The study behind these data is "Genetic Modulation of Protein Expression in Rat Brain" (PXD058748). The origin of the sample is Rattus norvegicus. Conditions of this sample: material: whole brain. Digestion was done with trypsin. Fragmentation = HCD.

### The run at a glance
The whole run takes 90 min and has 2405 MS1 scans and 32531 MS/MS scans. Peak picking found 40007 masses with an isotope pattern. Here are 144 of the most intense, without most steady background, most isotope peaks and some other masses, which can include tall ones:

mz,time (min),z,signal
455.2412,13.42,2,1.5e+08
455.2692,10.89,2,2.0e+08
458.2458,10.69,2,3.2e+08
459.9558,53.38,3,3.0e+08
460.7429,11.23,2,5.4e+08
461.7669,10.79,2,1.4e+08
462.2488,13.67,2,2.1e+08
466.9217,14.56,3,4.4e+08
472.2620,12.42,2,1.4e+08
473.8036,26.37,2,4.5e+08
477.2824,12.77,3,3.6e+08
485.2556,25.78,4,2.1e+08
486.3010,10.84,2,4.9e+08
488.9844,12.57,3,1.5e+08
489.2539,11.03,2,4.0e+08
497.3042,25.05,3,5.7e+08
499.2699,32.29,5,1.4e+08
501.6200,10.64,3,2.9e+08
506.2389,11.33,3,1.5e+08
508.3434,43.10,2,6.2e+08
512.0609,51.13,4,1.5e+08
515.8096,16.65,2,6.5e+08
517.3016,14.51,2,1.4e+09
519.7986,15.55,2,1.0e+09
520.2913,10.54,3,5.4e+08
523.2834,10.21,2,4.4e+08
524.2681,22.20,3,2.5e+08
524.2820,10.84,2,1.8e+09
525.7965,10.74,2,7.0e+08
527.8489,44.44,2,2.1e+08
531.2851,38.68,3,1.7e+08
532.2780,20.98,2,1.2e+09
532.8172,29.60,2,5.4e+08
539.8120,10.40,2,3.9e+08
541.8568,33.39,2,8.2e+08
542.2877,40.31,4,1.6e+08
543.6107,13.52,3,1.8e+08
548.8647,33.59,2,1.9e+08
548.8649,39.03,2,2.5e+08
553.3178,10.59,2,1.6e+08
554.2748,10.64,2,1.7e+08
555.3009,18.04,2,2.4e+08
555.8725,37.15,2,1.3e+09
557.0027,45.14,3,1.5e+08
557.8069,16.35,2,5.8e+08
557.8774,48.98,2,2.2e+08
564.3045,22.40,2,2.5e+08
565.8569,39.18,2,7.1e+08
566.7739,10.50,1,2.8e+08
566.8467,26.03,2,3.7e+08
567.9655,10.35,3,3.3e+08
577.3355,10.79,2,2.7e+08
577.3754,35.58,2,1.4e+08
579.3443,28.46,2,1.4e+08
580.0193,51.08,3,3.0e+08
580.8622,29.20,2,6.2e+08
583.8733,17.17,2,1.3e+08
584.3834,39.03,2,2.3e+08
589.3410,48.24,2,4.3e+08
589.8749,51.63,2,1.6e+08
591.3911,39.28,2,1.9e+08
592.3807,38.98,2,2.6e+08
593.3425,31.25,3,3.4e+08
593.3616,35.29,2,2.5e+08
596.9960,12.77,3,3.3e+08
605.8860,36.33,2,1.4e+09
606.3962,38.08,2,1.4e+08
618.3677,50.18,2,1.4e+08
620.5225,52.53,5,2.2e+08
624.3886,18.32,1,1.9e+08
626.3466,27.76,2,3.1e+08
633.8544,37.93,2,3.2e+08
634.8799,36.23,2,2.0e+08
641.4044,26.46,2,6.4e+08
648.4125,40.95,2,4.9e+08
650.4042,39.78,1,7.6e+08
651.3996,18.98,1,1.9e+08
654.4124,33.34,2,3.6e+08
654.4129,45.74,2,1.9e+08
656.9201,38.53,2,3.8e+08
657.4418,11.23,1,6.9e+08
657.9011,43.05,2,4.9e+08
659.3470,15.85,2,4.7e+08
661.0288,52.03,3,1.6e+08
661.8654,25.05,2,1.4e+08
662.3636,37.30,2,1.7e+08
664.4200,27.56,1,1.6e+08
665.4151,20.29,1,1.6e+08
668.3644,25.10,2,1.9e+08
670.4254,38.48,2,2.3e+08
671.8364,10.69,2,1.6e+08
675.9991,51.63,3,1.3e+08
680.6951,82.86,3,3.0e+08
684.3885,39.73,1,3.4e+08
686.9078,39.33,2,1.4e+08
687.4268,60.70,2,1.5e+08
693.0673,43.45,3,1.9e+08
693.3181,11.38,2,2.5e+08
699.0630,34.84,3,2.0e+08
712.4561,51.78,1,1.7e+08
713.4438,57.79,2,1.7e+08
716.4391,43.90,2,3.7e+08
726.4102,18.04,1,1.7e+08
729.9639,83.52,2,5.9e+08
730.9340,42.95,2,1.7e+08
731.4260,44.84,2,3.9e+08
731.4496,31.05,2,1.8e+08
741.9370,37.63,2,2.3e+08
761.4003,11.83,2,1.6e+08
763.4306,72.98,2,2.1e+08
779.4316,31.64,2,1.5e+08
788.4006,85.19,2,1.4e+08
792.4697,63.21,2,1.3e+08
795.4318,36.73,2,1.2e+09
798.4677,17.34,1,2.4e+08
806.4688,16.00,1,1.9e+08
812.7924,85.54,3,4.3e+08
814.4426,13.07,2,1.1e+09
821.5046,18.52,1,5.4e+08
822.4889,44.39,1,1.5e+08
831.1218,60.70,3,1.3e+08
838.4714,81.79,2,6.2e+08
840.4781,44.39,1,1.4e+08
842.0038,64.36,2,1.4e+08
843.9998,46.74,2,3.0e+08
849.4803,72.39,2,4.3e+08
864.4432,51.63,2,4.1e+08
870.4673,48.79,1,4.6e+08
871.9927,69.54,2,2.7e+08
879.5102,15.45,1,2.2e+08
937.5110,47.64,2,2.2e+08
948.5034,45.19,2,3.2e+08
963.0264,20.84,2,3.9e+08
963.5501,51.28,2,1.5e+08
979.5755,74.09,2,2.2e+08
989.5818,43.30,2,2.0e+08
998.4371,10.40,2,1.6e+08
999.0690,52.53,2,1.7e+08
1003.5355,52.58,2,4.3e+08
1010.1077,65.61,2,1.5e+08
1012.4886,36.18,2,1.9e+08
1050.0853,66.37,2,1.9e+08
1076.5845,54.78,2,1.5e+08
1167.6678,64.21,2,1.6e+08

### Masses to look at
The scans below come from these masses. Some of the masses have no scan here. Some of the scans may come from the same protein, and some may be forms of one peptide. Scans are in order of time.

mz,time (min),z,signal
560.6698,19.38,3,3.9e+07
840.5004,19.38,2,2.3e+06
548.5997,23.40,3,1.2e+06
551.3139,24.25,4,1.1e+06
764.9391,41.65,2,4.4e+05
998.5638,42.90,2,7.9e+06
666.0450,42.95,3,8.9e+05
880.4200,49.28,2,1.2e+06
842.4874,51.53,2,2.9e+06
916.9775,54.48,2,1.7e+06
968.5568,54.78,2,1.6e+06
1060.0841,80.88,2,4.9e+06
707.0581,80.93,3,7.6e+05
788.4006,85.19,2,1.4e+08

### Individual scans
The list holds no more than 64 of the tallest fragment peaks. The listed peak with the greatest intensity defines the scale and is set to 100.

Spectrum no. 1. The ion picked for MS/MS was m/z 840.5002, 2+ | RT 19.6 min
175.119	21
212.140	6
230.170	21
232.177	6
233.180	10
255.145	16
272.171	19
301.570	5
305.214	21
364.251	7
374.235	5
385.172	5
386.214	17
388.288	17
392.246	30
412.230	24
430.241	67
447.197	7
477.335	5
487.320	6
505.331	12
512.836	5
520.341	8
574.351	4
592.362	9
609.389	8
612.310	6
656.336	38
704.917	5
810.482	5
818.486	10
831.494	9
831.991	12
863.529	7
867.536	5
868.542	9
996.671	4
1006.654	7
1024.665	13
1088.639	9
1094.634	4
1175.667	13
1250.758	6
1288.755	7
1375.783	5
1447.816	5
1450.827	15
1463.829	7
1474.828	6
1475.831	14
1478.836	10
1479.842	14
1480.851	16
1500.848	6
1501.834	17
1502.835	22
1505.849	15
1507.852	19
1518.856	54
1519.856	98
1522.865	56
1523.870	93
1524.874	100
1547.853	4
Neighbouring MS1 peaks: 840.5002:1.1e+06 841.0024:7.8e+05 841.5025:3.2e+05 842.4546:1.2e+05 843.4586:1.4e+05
Interpreted peaks:
175.12 → y(1) +R
272.17 → y(2) +P
430.24 → y(4) +GT
656.34 → y(6) +PE
1088.64 → y(7) +K[TMTpro]
1175.67 → y(8) +S
1288.76 → y(9) +I
392.25 → b(1) +[TMTpro]-S
505.33 → b(2) +I
592.36 → b(3) +S
1024.67 → b(4) +K[TMTpro]
1250.76 → b(6) +PE
704.92 → b(8)++ +GT
255.15 → y(2)-NH3
412.23 → y(4)-H2O
487.32 → b(2)-H2O
574.35 → b(3)-H2O
1006.65 → b(4)-H2O
364.25 → a(1)
477.34 → a(2)
996.67 → a(4)
831.49 → prec-H2O++
831.99 → prec-NH3++
385.17 → internal PEGT
305.21 → tag ion
Ranked matches:
- [TMTpro]-SISK[TMTpro]PEGTPR | 99%
From: Ig gamma-2A chain C region (Igg-2a, P20760)

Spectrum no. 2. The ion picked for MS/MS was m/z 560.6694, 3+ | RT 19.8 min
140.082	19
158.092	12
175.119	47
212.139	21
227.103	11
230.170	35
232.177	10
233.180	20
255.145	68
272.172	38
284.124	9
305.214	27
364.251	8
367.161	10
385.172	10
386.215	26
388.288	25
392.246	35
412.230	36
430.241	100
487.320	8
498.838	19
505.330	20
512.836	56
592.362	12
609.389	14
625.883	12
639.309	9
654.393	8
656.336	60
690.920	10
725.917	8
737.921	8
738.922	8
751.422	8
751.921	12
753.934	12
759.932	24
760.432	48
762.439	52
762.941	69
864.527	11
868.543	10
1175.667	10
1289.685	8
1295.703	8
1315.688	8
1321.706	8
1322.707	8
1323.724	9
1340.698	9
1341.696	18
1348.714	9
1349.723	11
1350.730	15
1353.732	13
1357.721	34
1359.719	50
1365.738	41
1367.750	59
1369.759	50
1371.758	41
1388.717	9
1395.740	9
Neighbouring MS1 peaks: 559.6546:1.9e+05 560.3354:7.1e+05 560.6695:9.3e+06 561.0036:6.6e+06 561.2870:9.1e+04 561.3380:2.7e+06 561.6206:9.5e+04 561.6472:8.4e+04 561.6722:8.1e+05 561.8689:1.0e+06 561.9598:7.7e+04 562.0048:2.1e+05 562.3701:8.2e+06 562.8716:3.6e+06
The same neutral mass as scan 1, in a different charge state and at about the same time. Shared peaks include scan 1's b(1), b(2), b(3), y(1), y(2), y(4), y(6) and y(8).
Interpreted peaks:
175.12 → y(1) +R
272.17 → y(2) +P
430.24 → y(4) +GT
656.34 → y(6) +PE
1175.67 → y(8) +SK[TMTpro]
392.25 → b(1) +[TMTpro]-S
505.33 → b(2) +I
592.36 → b(3) +S
512.84 → b(4)++ +K[TMTpro]
625.88 → b(6)++ +PE
654.39 → b(7)++ +G
158.09 → y(1)-NH3
255.15 → y(2)-NH3
412.23 → y(4)-H2O
639.31 → y(6)-NH3
487.32 → b(2)-H2O
364.25 → a(1)
284.12 → internal PEG
385.17 → internal PEGT
305.21 → tag ion
Ranked matches:
- [TMTpro]-SISK[TMTpro]PEGTPR | 99%
From: Ig gamma-2A chain C region (Igg-2a, P20760)

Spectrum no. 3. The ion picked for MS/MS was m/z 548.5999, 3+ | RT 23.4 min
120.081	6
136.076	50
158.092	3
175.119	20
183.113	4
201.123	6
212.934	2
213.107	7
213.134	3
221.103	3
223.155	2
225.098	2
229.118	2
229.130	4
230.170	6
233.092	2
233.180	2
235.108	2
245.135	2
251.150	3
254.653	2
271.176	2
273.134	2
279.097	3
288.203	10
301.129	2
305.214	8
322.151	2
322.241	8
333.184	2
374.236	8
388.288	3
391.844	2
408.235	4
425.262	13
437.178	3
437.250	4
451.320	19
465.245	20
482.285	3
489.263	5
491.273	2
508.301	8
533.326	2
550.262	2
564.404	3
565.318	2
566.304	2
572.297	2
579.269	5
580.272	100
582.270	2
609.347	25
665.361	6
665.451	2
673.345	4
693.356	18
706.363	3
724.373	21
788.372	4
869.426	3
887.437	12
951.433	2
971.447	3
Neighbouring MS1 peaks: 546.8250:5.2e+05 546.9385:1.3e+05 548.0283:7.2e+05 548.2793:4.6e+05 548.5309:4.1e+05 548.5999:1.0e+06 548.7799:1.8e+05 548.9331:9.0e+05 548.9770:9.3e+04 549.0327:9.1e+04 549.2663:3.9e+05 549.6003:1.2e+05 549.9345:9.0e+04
Interpreted peaks:
175.12 → y(1) +R
288.20 → y(2) +L
425.26 → y(3) +H
213.13 → y(3)++
572.30 → y(4) +M[Oxidation]
673.35 → y(5) +T
788.37 → y(6) +D
951.43 → y(7) +Y
465.25 → b(1) +[TMTpro]-C[Carbamidomethyl]
580.27 → b(2) +D
693.36 → b(3) +I
971.45 → b(5) +YD
158.09 → y(1)-NH3
271.18 → y(2)-NH3
408.24 → y(3)-NH3
508.30 → y(4)-CH4SO
609.35 → y(5)-CH4SO
724.37 → y(6)-CH4SO
887.44 → y(7)-CH4SO
437.25 → a(1)
665.36 → a(3)
201.12 → internal DI-CO
223.16 → internal HL-CO
229.12 → internal DI
251.15 → internal HL
279.10 → internal YD
136.08 → imm Y
305.21 → tag ion
Ranked matches:
- [TMTpro]-C[Carbamidomethyl]DIYDTM[Oxidation]HLR | 99%
From: NADH dehydrogenase [ubiquinone] 1 alpha subcomplex subunit 9, mitochondrial (Ndufa9, Q5BK63)

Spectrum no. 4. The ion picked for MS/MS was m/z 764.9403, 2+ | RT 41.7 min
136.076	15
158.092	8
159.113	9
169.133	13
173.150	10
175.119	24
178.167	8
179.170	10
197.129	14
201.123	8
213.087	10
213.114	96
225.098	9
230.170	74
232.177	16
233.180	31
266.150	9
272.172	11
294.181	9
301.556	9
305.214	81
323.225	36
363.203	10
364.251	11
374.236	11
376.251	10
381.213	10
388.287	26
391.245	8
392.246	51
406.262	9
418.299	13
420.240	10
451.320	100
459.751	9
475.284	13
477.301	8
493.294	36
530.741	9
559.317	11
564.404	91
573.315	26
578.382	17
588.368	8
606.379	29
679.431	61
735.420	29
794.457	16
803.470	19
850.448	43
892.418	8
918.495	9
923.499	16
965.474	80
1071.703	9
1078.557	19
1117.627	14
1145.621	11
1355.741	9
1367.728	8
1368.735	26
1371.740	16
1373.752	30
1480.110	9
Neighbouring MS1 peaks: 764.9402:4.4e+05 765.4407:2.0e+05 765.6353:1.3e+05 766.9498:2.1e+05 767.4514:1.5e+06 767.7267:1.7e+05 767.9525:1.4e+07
Interpreted peaks:
451.32 → y(1) +K[TMTpro]
564.40 → y(2) +L
679.43 → y(3) +D
794.46 → y(4) +D
923.50 → y(5) +E
392.25 → b(1) +[TMTpro]-S
493.29 → b(2) +T
606.38 → b(3) +I
735.42 → b(4) +E
850.45 → b(5) +D
965.47 → b(6) +D
1078.56 → b(7) +L
475.28 → b(2)-H2O
588.37 → b(3)-H2O
364.25 → a(1)
578.38 → a(3)
305.21 → tag ion
Ranked matches:
- [TMTpro]-STIEDDLK[TMTpro] | 80%
- [TMTpro]-STLEDDLK[TMTpro] | 20%
From: Signal-induced proliferation-associated 1 like 3 (Sipa1l3, F1LYG2)

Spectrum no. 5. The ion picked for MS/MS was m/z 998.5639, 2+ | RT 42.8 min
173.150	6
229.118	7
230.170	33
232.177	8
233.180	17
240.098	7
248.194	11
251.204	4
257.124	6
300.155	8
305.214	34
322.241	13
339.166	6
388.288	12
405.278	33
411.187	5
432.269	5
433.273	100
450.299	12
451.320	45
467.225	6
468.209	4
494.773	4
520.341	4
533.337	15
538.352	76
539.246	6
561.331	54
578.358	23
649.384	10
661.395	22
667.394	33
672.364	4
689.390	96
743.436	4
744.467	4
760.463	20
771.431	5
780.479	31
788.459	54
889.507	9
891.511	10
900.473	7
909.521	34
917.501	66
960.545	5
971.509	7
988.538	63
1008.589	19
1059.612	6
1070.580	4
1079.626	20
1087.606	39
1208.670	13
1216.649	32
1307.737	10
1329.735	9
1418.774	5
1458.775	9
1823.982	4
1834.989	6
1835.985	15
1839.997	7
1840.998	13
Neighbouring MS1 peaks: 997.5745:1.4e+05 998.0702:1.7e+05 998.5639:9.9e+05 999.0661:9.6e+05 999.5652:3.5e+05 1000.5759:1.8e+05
Interpreted peaks:
451.32 → y(1) +K[TMTpro]
538.35 → y(2) +S
667.39 → y(3) +E
780.48 → y(4) +L
909.52 → y(5) +E
1008.59 → y(6) +V
1079.63 → y(7) +A
1208.67 → y(8) +E
1307.74 → y(9) +V
433.27 → b(1) +[TMTpro]-Q
561.33 → b(2) +Q
689.39 → b(3) +Q
788.46 → b(4) +V
917.50 → b(5) +E
988.54 → b(6) +A
1087.61 → b(7) +V
1216.65 → b(8) +E
1329.74 → b(9) +L
1458.78 → b(10) +E
520.34 → y(2)-H2O
649.38 → y(3)-H2O
891.51 → y(5)-H2O
1418.77 → y(10)-NH3
672.36 → b(3)-NH3
771.43 → b(4)-NH3
900.47 → b(5)-NH3
971.51 → b(6)-NH3
1070.58 → b(7)-NH3
405.28 → a(1)
533.34 → a(2)
661.40 → a(3)
760.46 → a(4)
889.51 → a(5)
960.55 → a(6)
1059.61 → a(7)
229.12 → internal VE
257.12 → internal QQ
300.16 → internal VEA
305.21 → tag ion
Ranked matches:
- [TMTpro]-QQQVEAVELESK[TMTpro] | 99%
From: Kinectin 1 (Ktn1, A0A8I6A4W2)

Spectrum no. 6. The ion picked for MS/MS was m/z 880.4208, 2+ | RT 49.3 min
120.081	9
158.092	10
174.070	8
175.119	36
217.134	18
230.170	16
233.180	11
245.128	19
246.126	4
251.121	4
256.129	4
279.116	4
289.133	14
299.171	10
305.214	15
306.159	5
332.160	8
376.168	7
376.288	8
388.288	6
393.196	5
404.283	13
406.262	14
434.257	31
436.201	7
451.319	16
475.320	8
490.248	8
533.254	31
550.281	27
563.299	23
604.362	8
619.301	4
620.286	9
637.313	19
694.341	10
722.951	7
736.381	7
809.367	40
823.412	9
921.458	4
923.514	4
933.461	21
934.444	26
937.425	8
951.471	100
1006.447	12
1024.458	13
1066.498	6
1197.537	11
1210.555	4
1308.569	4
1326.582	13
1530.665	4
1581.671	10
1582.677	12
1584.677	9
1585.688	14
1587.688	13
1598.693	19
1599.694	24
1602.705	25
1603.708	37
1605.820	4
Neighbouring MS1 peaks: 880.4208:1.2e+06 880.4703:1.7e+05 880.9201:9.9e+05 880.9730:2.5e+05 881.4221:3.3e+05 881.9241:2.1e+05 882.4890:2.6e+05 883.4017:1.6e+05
Interpreted peaks:
175.12 → y(1) +R
306.16 → y(2) +M
550.28 → y(4) +PF
637.31 → y(5) +S
736.38 → y(6) +V
823.41 → y(7) +S
951.47 → y(8) +Q
1066.50 → y(9) +D
1197.54 → y(10) +M
1326.58 → y(11) +E
434.26 → b(1) +[TMTpro]-E
563.30 → b(2) +E
694.34 → b(3) +M
809.37 → b(4) +D
937.43 → b(5) +Q
1024.46 → b(6) +S
1210.56 → b(8) +VS
158.09 → y(1)-NH3
289.13 → y(2)-NH3
436.20 → y(3)-NH3
533.25 → y(4)-NH3
619.30 → y(5)-H2O
620.29 → y(5)-NH3
933.46 → y(8)-H2O
934.44 → y(8)-NH3
1308.57 → y(11)-H2O
1006.45 → b(6)-H2O
406.26 → a(1)
217.13 → internal PF-CO
245.13 → internal PF
251.12 → internal FM-CO
279.12 → internal FM
332.16 → internal SPF
376.17 → internal PFM
120.08 → imm F
305.21 → tag ion
Ranked matches:
- [TMTpro]-EEMDQSVSPFMR | 99%
From: Sulfotransferase 1 family member D1 (Sult1d1, G3V9R3)

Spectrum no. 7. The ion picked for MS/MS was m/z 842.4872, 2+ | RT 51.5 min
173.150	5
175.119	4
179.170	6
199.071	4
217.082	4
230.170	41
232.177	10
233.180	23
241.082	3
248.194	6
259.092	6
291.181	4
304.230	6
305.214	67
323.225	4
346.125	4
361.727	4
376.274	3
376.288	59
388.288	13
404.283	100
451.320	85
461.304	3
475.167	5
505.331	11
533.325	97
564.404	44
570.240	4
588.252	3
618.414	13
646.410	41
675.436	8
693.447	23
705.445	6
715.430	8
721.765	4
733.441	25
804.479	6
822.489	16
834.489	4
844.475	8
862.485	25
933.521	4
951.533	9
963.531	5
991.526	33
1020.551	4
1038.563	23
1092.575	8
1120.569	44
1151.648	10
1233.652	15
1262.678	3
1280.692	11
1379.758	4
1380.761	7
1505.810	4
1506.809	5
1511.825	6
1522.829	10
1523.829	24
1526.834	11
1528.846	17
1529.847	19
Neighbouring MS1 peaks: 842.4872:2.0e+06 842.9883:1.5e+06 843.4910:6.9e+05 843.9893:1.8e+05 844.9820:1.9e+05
Interpreted peaks:
451.32 → y(1) +K[TMTpro]
564.40 → y(2) +L
693.45 → y(3) +E
822.49 → y(4) +E
951.53 → y(5) +E
1038.56 → y(6) +S
1151.65 → y(7) +L
1280.69 → y(8) +E
404.28 → b(1) +[TMTpro]-V
533.33 → b(2) +E
646.41 → b(3) +L
733.44 → b(4) +S
862.49 → b(5) +E
991.53 → b(6) +E
1120.57 → b(7) +E
1233.65 → b(8) +L
675.44 → y(3)-H2O
804.48 → y(4)-H2O
933.52 → y(5)-H2O
1020.55 → y(6)-H2O
1262.68 → y(8)-H2O
715.43 → b(4)-H2O
844.48 → b(5)-H2O
376.29 → a(1)
505.33 → a(2)
618.41 → a(3)
705.45 → a(4)
834.49 → a(5)
963.53 → a(6)
1092.58 → a(7)
199.07 → internal SE-H2O
217.08 → internal SE
241.08 → internal EE-H2O
259.09 → internal EE
346.13 → internal SEE
475.17 → internal SEEE
305.21 → tag ion
Ranked matches:
- [TMTpro]-VELSEEELK[TMTpro] | 99%
From: X-ray repair cross-complementing protein 6 (G22p1, Q8VIB1)

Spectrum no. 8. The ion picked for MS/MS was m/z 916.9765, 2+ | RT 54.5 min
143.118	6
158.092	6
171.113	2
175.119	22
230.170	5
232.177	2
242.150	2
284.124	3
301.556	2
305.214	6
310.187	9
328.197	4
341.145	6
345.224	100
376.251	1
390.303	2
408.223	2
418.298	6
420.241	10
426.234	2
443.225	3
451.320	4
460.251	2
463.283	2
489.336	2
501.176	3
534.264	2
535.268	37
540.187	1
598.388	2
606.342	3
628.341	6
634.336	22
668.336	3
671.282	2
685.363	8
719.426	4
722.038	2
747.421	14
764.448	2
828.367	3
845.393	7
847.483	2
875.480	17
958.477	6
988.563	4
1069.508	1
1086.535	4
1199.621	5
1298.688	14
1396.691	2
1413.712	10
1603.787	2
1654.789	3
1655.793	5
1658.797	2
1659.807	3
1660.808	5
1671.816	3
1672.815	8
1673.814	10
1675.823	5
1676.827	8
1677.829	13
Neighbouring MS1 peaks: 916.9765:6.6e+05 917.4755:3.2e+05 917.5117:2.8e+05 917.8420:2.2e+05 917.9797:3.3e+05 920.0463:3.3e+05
Interpreted peaks:
175.12 → y(1) +R
345.22 → y(3) +GI
460.25 → y(4) +D
628.34 → y(6) +PA
685.36 → y(7) +G
845.39 → y(8) +C[Carbamidomethyl]
958.48 → y(9) +I
1086.54 → y(10) +Q
1199.62 → y(11) +I
1298.69 → y(12) +V
1413.71 → y(13) +D
420.24 → b(1) +[TMTpro]-D
535.27 → b(2) +D
634.34 → b(3) +V
747.42 → b(4) +I
875.48 → b(5) +Q
988.56 → b(6) +I
158.09 → y(1)-NH3
328.20 → y(3)-NH3
443.23 → y(4)-NH3
668.34 → y(7)-NH3
828.37 → y(8)-NH3
1069.51 → y(10)-NH3
1396.69 → y(13)-NH3
606.34 → a(3)
719.43 → a(4)
847.48 → a(5)
143.12 → internal GI-CO
171.11 → internal GI
242.15 → internal IQ
284.12 → internal PAD
341.15 → internal GPAD
305.21 → tag ion
Ranked matches:
- [TMTpro]-DDVIQIC[Carbamidomethyl]GPADGIR | 99%
From: RCG50655 (Tfcp2, A6KCK2)

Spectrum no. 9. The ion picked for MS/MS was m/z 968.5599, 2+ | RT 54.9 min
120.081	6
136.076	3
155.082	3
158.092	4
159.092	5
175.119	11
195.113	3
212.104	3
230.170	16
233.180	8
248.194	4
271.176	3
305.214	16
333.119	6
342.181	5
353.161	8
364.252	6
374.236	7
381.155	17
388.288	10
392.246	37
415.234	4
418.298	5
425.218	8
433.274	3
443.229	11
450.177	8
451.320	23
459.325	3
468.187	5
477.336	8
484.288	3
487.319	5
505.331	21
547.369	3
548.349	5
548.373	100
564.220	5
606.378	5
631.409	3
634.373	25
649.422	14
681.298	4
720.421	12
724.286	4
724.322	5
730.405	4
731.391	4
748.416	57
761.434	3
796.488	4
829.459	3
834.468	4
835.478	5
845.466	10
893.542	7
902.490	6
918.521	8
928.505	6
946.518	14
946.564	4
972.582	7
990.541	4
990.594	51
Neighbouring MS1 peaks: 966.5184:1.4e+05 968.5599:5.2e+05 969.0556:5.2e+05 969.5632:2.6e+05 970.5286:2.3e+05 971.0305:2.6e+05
Interpreted peaks:
451.32 → y(1) +K[TMTpro]
548.37 → y(2) +P
649.42 → y(3) +T
796.49 → y(4) +F
893.54 → y(5) +P
990.59 → y(6) +P
392.25 → b(1) +[TMTpro]-S
505.33 → b(2) +L
634.37 → b(3) +E
748.42 → b(4) +N
845.47 → b(5) +P
946.52 → b(6) +T
631.41 → y(3)-H2O
972.58 → y(6)-H2O
487.32 → b(2)-H2O
730.41 → b(4)-H2O
731.39 → b(4)-NH3
928.51 → b(6)-H2O
364.25 → a(1)
477.34 → a(2)
606.38 → a(3)
720.42 → a(4)
918.52 → a(6)
195.11 → internal PP
212.10 → internal NP
342.18 → internal PPF
443.23 → internal TPPF
120.08 → imm F
305.21 → tag ion
Ranked matches:
- [TMTpro]-SLENPTPPFTPK[TMTpro] | 99%
From: Rho guanine nucleotide exchange factor 11 (Arhgef11, Q9ES67)

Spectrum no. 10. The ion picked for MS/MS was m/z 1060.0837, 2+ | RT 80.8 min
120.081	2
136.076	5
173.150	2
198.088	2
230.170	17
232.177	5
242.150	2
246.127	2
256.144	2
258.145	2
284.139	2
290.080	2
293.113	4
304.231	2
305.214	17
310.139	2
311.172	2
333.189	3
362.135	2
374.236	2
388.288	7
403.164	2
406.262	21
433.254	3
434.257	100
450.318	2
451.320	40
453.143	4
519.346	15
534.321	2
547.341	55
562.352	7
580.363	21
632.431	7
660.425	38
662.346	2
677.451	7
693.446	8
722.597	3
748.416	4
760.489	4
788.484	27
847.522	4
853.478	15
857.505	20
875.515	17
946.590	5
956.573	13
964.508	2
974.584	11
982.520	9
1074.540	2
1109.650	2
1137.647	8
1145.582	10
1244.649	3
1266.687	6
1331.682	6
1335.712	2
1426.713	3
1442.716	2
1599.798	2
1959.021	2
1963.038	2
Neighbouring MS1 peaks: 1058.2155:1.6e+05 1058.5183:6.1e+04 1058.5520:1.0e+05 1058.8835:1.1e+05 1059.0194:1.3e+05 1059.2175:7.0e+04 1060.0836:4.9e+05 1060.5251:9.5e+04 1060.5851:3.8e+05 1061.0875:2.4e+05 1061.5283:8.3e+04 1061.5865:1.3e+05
Interpreted peaks:
451.32 → y(1) +K[TMTpro]
580.36 → y(2) +E
693.45 → y(3) +I
853.48 → y(4) +C[Carbamidomethyl]
982.52 → y(5) +E
1145.58 → y(6) +Y
1244.65 → y(7) +V
1331.68 → y(8) +S
434.26 → b(1) +[TMTpro]-E
547.34 → b(2) +I
660.43 → b(3) +L
788.48 → b(4) +Q
875.52 → b(5) +S
974.58 → b(6) +V
1137.65 → b(7) +Y
1266.69 → b(8) +E
1426.71 → b(9) +C[Carbamidomethyl]
562.35 → y(2)-H2O
964.51 → y(5)-H2O
1442.72 → y(9)-NH3
857.51 → b(5)-H2O
956.57 → b(6)-H2O
406.26 → a(1)
519.35 → a(2)
632.43 → a(3)
760.49 → a(4)
847.52 → a(5)
946.59 → a(6)
1109.65 → a(7)
242.15 → internal LQ
290.08 → internal EC[Carbamidomethyl]
293.11 → internal YE
403.16 → internal EC[Carbamidomethyl]I
453.14 → internal YEC[Carbamidomethyl]
136.08 → imm Y
305.21 → tag ion
Ranked matches:
- [TMTpro]-EILQSVYEC[Carbamidomethyl]IEK[TMTpro] | 99%
From: Glycerol kinase (Gk, Q63060)

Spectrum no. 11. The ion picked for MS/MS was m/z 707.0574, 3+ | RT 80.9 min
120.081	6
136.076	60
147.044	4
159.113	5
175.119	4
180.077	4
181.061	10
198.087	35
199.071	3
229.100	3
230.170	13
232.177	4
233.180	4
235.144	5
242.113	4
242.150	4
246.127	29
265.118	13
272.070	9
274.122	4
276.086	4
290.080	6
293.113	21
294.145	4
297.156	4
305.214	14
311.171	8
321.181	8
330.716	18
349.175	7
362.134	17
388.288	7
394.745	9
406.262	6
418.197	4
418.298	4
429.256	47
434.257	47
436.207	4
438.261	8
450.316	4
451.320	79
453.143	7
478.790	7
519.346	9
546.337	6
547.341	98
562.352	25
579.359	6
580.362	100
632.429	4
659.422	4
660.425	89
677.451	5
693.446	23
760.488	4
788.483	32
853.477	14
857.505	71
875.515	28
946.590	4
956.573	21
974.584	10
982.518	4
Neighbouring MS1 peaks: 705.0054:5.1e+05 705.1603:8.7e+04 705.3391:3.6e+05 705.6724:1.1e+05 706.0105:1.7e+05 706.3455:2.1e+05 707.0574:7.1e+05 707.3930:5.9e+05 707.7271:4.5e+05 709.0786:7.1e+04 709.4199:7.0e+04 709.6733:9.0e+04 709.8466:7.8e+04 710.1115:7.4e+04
The same neutral mass as scan 10, in a different charge state and at about the same time. Recurring here: scan 10's b(4), b(5), b(6), y(1), y(2), y(3), y(4) and y(5).
Interpreted peaks:
451.32 → y(1) +K[TMTpro]
580.36 → y(2) +E
693.45 → y(3) +I
853.48 → y(4) +C[Carbamidomethyl]
982.52 → y(5) +E
434.26 → b(1) +[TMTpro]-E
547.34 → b(2) +I
660.43 → b(3) +L
788.48 → b(4) +Q
875.52 → b(5) +S
974.58 → b(6) +V
562.35 → y(2)-H2O
857.51 → b(5)-H2O
956.57 → b(6)-H2O
406.26 → a(1)
519.35 → a(2)
632.43 → a(3)
760.49 → a(4)
946.59 → a(6)
242.15 → internal LQ
246.13 → internal C[Carbamidomethyl]I-CO
265.12 → internal YE-CO
272.07 → internal EC[Carbamidomethyl]-H2O
274.12 → internal C[Carbamidomethyl]I
290.08 → internal EC[Carbamidomethyl]
293.11 → internal YE
453.14 → internal YEC[Carbamidomethyl]
136.08 → imm Y
305.21 → tag ion
Ranked matches:
- [TMTpro]-EILQSVYEC[Carbamidomethyl]IEK[TMTpro] | 99%
From: Glycerol kinase (Gk, Q63060)

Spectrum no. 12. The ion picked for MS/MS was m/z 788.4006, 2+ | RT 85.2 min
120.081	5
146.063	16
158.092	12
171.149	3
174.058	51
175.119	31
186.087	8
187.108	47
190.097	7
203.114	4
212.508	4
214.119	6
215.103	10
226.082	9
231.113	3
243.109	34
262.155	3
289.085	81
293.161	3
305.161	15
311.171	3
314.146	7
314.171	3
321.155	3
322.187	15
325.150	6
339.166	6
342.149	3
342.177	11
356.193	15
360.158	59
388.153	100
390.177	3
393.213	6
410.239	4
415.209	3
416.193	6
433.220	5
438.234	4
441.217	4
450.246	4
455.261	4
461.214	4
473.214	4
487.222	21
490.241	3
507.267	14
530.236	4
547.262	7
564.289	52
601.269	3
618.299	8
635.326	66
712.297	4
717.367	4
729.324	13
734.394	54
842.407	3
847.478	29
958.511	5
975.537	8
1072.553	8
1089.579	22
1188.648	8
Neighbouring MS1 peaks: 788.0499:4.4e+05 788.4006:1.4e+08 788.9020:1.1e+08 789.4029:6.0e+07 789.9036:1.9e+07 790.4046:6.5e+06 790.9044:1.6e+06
Interpreted peaks:
175.12 → y(1) +R
322.19 → y(2) +F
450.25 → y(3) +Q
507.27 → y(4) +G
564.29 → y(5) +G
635.33 → y(6) +A
734.39 → y(7) +V
847.48 → y(8) +L
975.54 → y(9) +Q
1089.58 → y(10) +N
1188.65 → y(11) +V
174.06 → b(1) +[Acetyl]-M
289.09 → b(2) +D
388.15 → b(3) +V
487.22 → b(4) +V
601.27 → b(5) +N
729.32 → b(6) +Q
842.41 → b(7) +L
158.09 → y(1)-NH3
305.16 → y(2)-NH3
433.22 → y(3)-NH3
490.24 → y(4)-NH3
547.26 → y(5)-NH3
618.30 → y(6)-NH3
717.37 → y(7)-NH3
958.51 → y(9)-NH3
1072.55 → y(10)-NH3
712.30 → b(6)-NH3
146.06 → a(1)
360.16 → a(3)
186.09 → internal GQ
187.11 → internal DV-CO
214.12 → internal VN
215.10 → internal DV
243.11 → internal NQ
314.15 → internal AGGQ
314.17 → internal DVV
342.18 → internal VNQ
356.19 → internal NQL
390.18 → internal GGQF
455.26 → internal VNQL
120.08 → imm F
Ranked matches:
- [Acetyl]-MDVVNQLVAGGQFR | 99%
From: Synaptophysin (Syp, P07825)

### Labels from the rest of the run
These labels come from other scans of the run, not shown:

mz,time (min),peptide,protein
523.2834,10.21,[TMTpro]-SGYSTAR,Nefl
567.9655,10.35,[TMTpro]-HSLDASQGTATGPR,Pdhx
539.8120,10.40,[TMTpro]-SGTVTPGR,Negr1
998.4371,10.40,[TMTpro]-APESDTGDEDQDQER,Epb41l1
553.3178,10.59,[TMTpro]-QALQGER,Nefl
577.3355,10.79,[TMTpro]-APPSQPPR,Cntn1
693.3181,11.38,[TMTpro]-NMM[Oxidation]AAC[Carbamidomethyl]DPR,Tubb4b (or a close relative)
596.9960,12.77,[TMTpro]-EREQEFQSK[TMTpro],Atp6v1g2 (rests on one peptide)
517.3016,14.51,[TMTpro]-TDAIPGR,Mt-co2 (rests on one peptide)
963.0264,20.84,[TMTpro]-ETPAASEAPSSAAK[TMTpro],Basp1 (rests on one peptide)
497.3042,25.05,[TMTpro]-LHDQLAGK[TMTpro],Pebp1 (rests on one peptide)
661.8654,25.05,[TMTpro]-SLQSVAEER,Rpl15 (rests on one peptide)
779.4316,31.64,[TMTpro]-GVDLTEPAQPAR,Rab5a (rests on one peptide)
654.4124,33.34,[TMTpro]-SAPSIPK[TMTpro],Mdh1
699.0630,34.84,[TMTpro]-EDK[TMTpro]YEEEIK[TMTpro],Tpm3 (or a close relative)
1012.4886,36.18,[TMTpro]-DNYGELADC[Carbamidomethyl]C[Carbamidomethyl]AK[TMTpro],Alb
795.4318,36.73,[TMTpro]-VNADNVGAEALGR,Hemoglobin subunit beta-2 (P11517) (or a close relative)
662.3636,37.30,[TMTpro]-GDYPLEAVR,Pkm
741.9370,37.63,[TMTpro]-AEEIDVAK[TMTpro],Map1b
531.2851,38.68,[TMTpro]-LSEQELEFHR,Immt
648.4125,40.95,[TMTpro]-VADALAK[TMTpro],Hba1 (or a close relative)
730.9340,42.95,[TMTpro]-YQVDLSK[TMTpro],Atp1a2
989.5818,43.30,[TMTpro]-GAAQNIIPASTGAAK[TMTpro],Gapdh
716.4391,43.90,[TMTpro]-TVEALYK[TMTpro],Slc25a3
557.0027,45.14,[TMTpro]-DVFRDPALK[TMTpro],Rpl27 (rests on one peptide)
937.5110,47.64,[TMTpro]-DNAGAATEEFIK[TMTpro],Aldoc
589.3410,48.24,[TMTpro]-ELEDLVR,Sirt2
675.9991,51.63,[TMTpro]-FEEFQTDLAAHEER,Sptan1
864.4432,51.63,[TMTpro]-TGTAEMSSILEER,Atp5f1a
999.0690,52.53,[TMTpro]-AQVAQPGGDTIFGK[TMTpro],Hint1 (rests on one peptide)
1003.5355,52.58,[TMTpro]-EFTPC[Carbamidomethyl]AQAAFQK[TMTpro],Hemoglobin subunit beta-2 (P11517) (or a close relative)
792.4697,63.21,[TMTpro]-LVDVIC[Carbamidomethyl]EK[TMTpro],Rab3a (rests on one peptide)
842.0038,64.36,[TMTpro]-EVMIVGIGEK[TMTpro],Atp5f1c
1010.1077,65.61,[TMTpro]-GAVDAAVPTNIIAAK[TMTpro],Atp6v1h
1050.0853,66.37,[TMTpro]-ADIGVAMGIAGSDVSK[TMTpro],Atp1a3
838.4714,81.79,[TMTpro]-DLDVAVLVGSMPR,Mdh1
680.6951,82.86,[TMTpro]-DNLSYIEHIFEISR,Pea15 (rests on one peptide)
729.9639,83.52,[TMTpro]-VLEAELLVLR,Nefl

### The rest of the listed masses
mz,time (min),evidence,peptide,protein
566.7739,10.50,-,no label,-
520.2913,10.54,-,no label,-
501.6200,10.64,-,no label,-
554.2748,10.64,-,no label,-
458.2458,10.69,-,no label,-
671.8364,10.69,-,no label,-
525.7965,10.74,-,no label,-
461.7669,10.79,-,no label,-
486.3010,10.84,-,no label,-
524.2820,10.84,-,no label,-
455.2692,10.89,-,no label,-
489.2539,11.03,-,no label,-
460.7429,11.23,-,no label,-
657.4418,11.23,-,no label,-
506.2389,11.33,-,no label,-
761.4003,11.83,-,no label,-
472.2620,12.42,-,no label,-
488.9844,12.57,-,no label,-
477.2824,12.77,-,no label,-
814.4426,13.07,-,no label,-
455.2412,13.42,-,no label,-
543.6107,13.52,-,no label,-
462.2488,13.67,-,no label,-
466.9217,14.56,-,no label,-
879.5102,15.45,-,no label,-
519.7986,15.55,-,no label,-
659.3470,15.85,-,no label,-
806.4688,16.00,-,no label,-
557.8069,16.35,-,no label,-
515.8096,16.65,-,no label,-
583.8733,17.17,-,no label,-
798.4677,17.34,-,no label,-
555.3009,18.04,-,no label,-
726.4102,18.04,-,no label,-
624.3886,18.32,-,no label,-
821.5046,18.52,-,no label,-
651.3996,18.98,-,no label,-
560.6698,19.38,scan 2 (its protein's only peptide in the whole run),[TMTpro]-SISK[TMTpro]PEGTPR,Igg-2a (rests on one peptide)
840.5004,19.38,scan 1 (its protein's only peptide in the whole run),[TMTpro]-SISK[TMTpro]PEGTPR,Igg-2a (rests on one peptide)
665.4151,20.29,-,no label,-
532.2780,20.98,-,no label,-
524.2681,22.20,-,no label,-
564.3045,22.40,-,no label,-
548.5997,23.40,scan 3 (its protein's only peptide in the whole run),[TMTpro]-C[Carbamidomethyl]DIYDTM[Oxidation]HLR,Ndufa9 (rests on one peptide)
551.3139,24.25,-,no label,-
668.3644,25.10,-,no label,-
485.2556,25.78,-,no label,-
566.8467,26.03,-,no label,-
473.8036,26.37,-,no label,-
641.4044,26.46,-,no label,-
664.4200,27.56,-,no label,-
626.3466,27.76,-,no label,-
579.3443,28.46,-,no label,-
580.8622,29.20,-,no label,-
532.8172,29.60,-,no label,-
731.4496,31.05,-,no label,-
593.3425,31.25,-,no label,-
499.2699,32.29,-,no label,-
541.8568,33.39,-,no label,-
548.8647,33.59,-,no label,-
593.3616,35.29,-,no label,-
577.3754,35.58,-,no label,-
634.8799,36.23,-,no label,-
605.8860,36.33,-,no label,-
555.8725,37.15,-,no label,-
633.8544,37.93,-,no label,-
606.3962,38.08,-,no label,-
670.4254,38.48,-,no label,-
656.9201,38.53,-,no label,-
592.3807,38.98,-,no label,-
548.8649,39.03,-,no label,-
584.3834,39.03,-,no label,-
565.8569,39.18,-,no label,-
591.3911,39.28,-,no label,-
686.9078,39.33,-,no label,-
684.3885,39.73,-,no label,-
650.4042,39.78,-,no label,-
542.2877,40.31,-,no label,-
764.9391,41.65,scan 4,[TMTpro]-STIEDDLK[TMTpro] (I or L uncertain),Sipa1l3
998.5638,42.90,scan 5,[TMTpro]-QQQVEAVELESK[TMTpro],Ktn1
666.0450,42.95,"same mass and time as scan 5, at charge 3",[TMTpro]-QQQVEAVELESK[TMTpro],Ktn1
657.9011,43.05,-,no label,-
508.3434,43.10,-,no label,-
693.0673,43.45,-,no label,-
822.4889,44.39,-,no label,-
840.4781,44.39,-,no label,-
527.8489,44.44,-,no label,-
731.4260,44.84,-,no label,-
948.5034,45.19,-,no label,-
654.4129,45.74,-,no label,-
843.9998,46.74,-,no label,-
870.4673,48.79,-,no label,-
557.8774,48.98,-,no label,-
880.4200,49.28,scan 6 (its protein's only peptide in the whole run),[TMTpro]-EEMDQSVSPFMR,Sult1d1 (rests on one peptide)
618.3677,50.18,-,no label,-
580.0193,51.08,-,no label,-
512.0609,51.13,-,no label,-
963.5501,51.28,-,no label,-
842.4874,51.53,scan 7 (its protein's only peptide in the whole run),[TMTpro]-VELSEEELK[TMTpro],G22p1 (rests on one peptide)
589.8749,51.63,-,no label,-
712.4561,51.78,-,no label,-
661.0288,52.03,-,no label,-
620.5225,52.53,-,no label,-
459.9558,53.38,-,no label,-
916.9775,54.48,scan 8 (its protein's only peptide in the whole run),[TMTpro]-DDVIQIC[Carbamidomethyl]GPADGIR,Tfcp2 (rests on one peptide)
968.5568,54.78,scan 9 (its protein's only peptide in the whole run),[TMTpro]-SLENPTPPFTPK[TMTpro],Arhgef11 (rests on one peptide)
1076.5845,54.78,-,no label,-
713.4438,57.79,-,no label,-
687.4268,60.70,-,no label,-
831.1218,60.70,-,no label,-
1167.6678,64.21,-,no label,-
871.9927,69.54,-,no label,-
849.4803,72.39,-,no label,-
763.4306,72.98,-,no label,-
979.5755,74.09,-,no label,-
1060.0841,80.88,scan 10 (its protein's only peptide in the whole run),[TMTpro]-EILQSVYEC[Carbamidomethyl]IEK[TMTpro],Gk (rests on one peptide)
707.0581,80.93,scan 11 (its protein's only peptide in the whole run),[TMTpro]-EILQSVYEC[Carbamidomethyl]IEK[TMTpro],Gk (rests on one peptide)
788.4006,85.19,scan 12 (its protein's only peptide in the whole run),[Acetyl]-MDVVNQLVAGGQFR,Syp (rests on one peptide)
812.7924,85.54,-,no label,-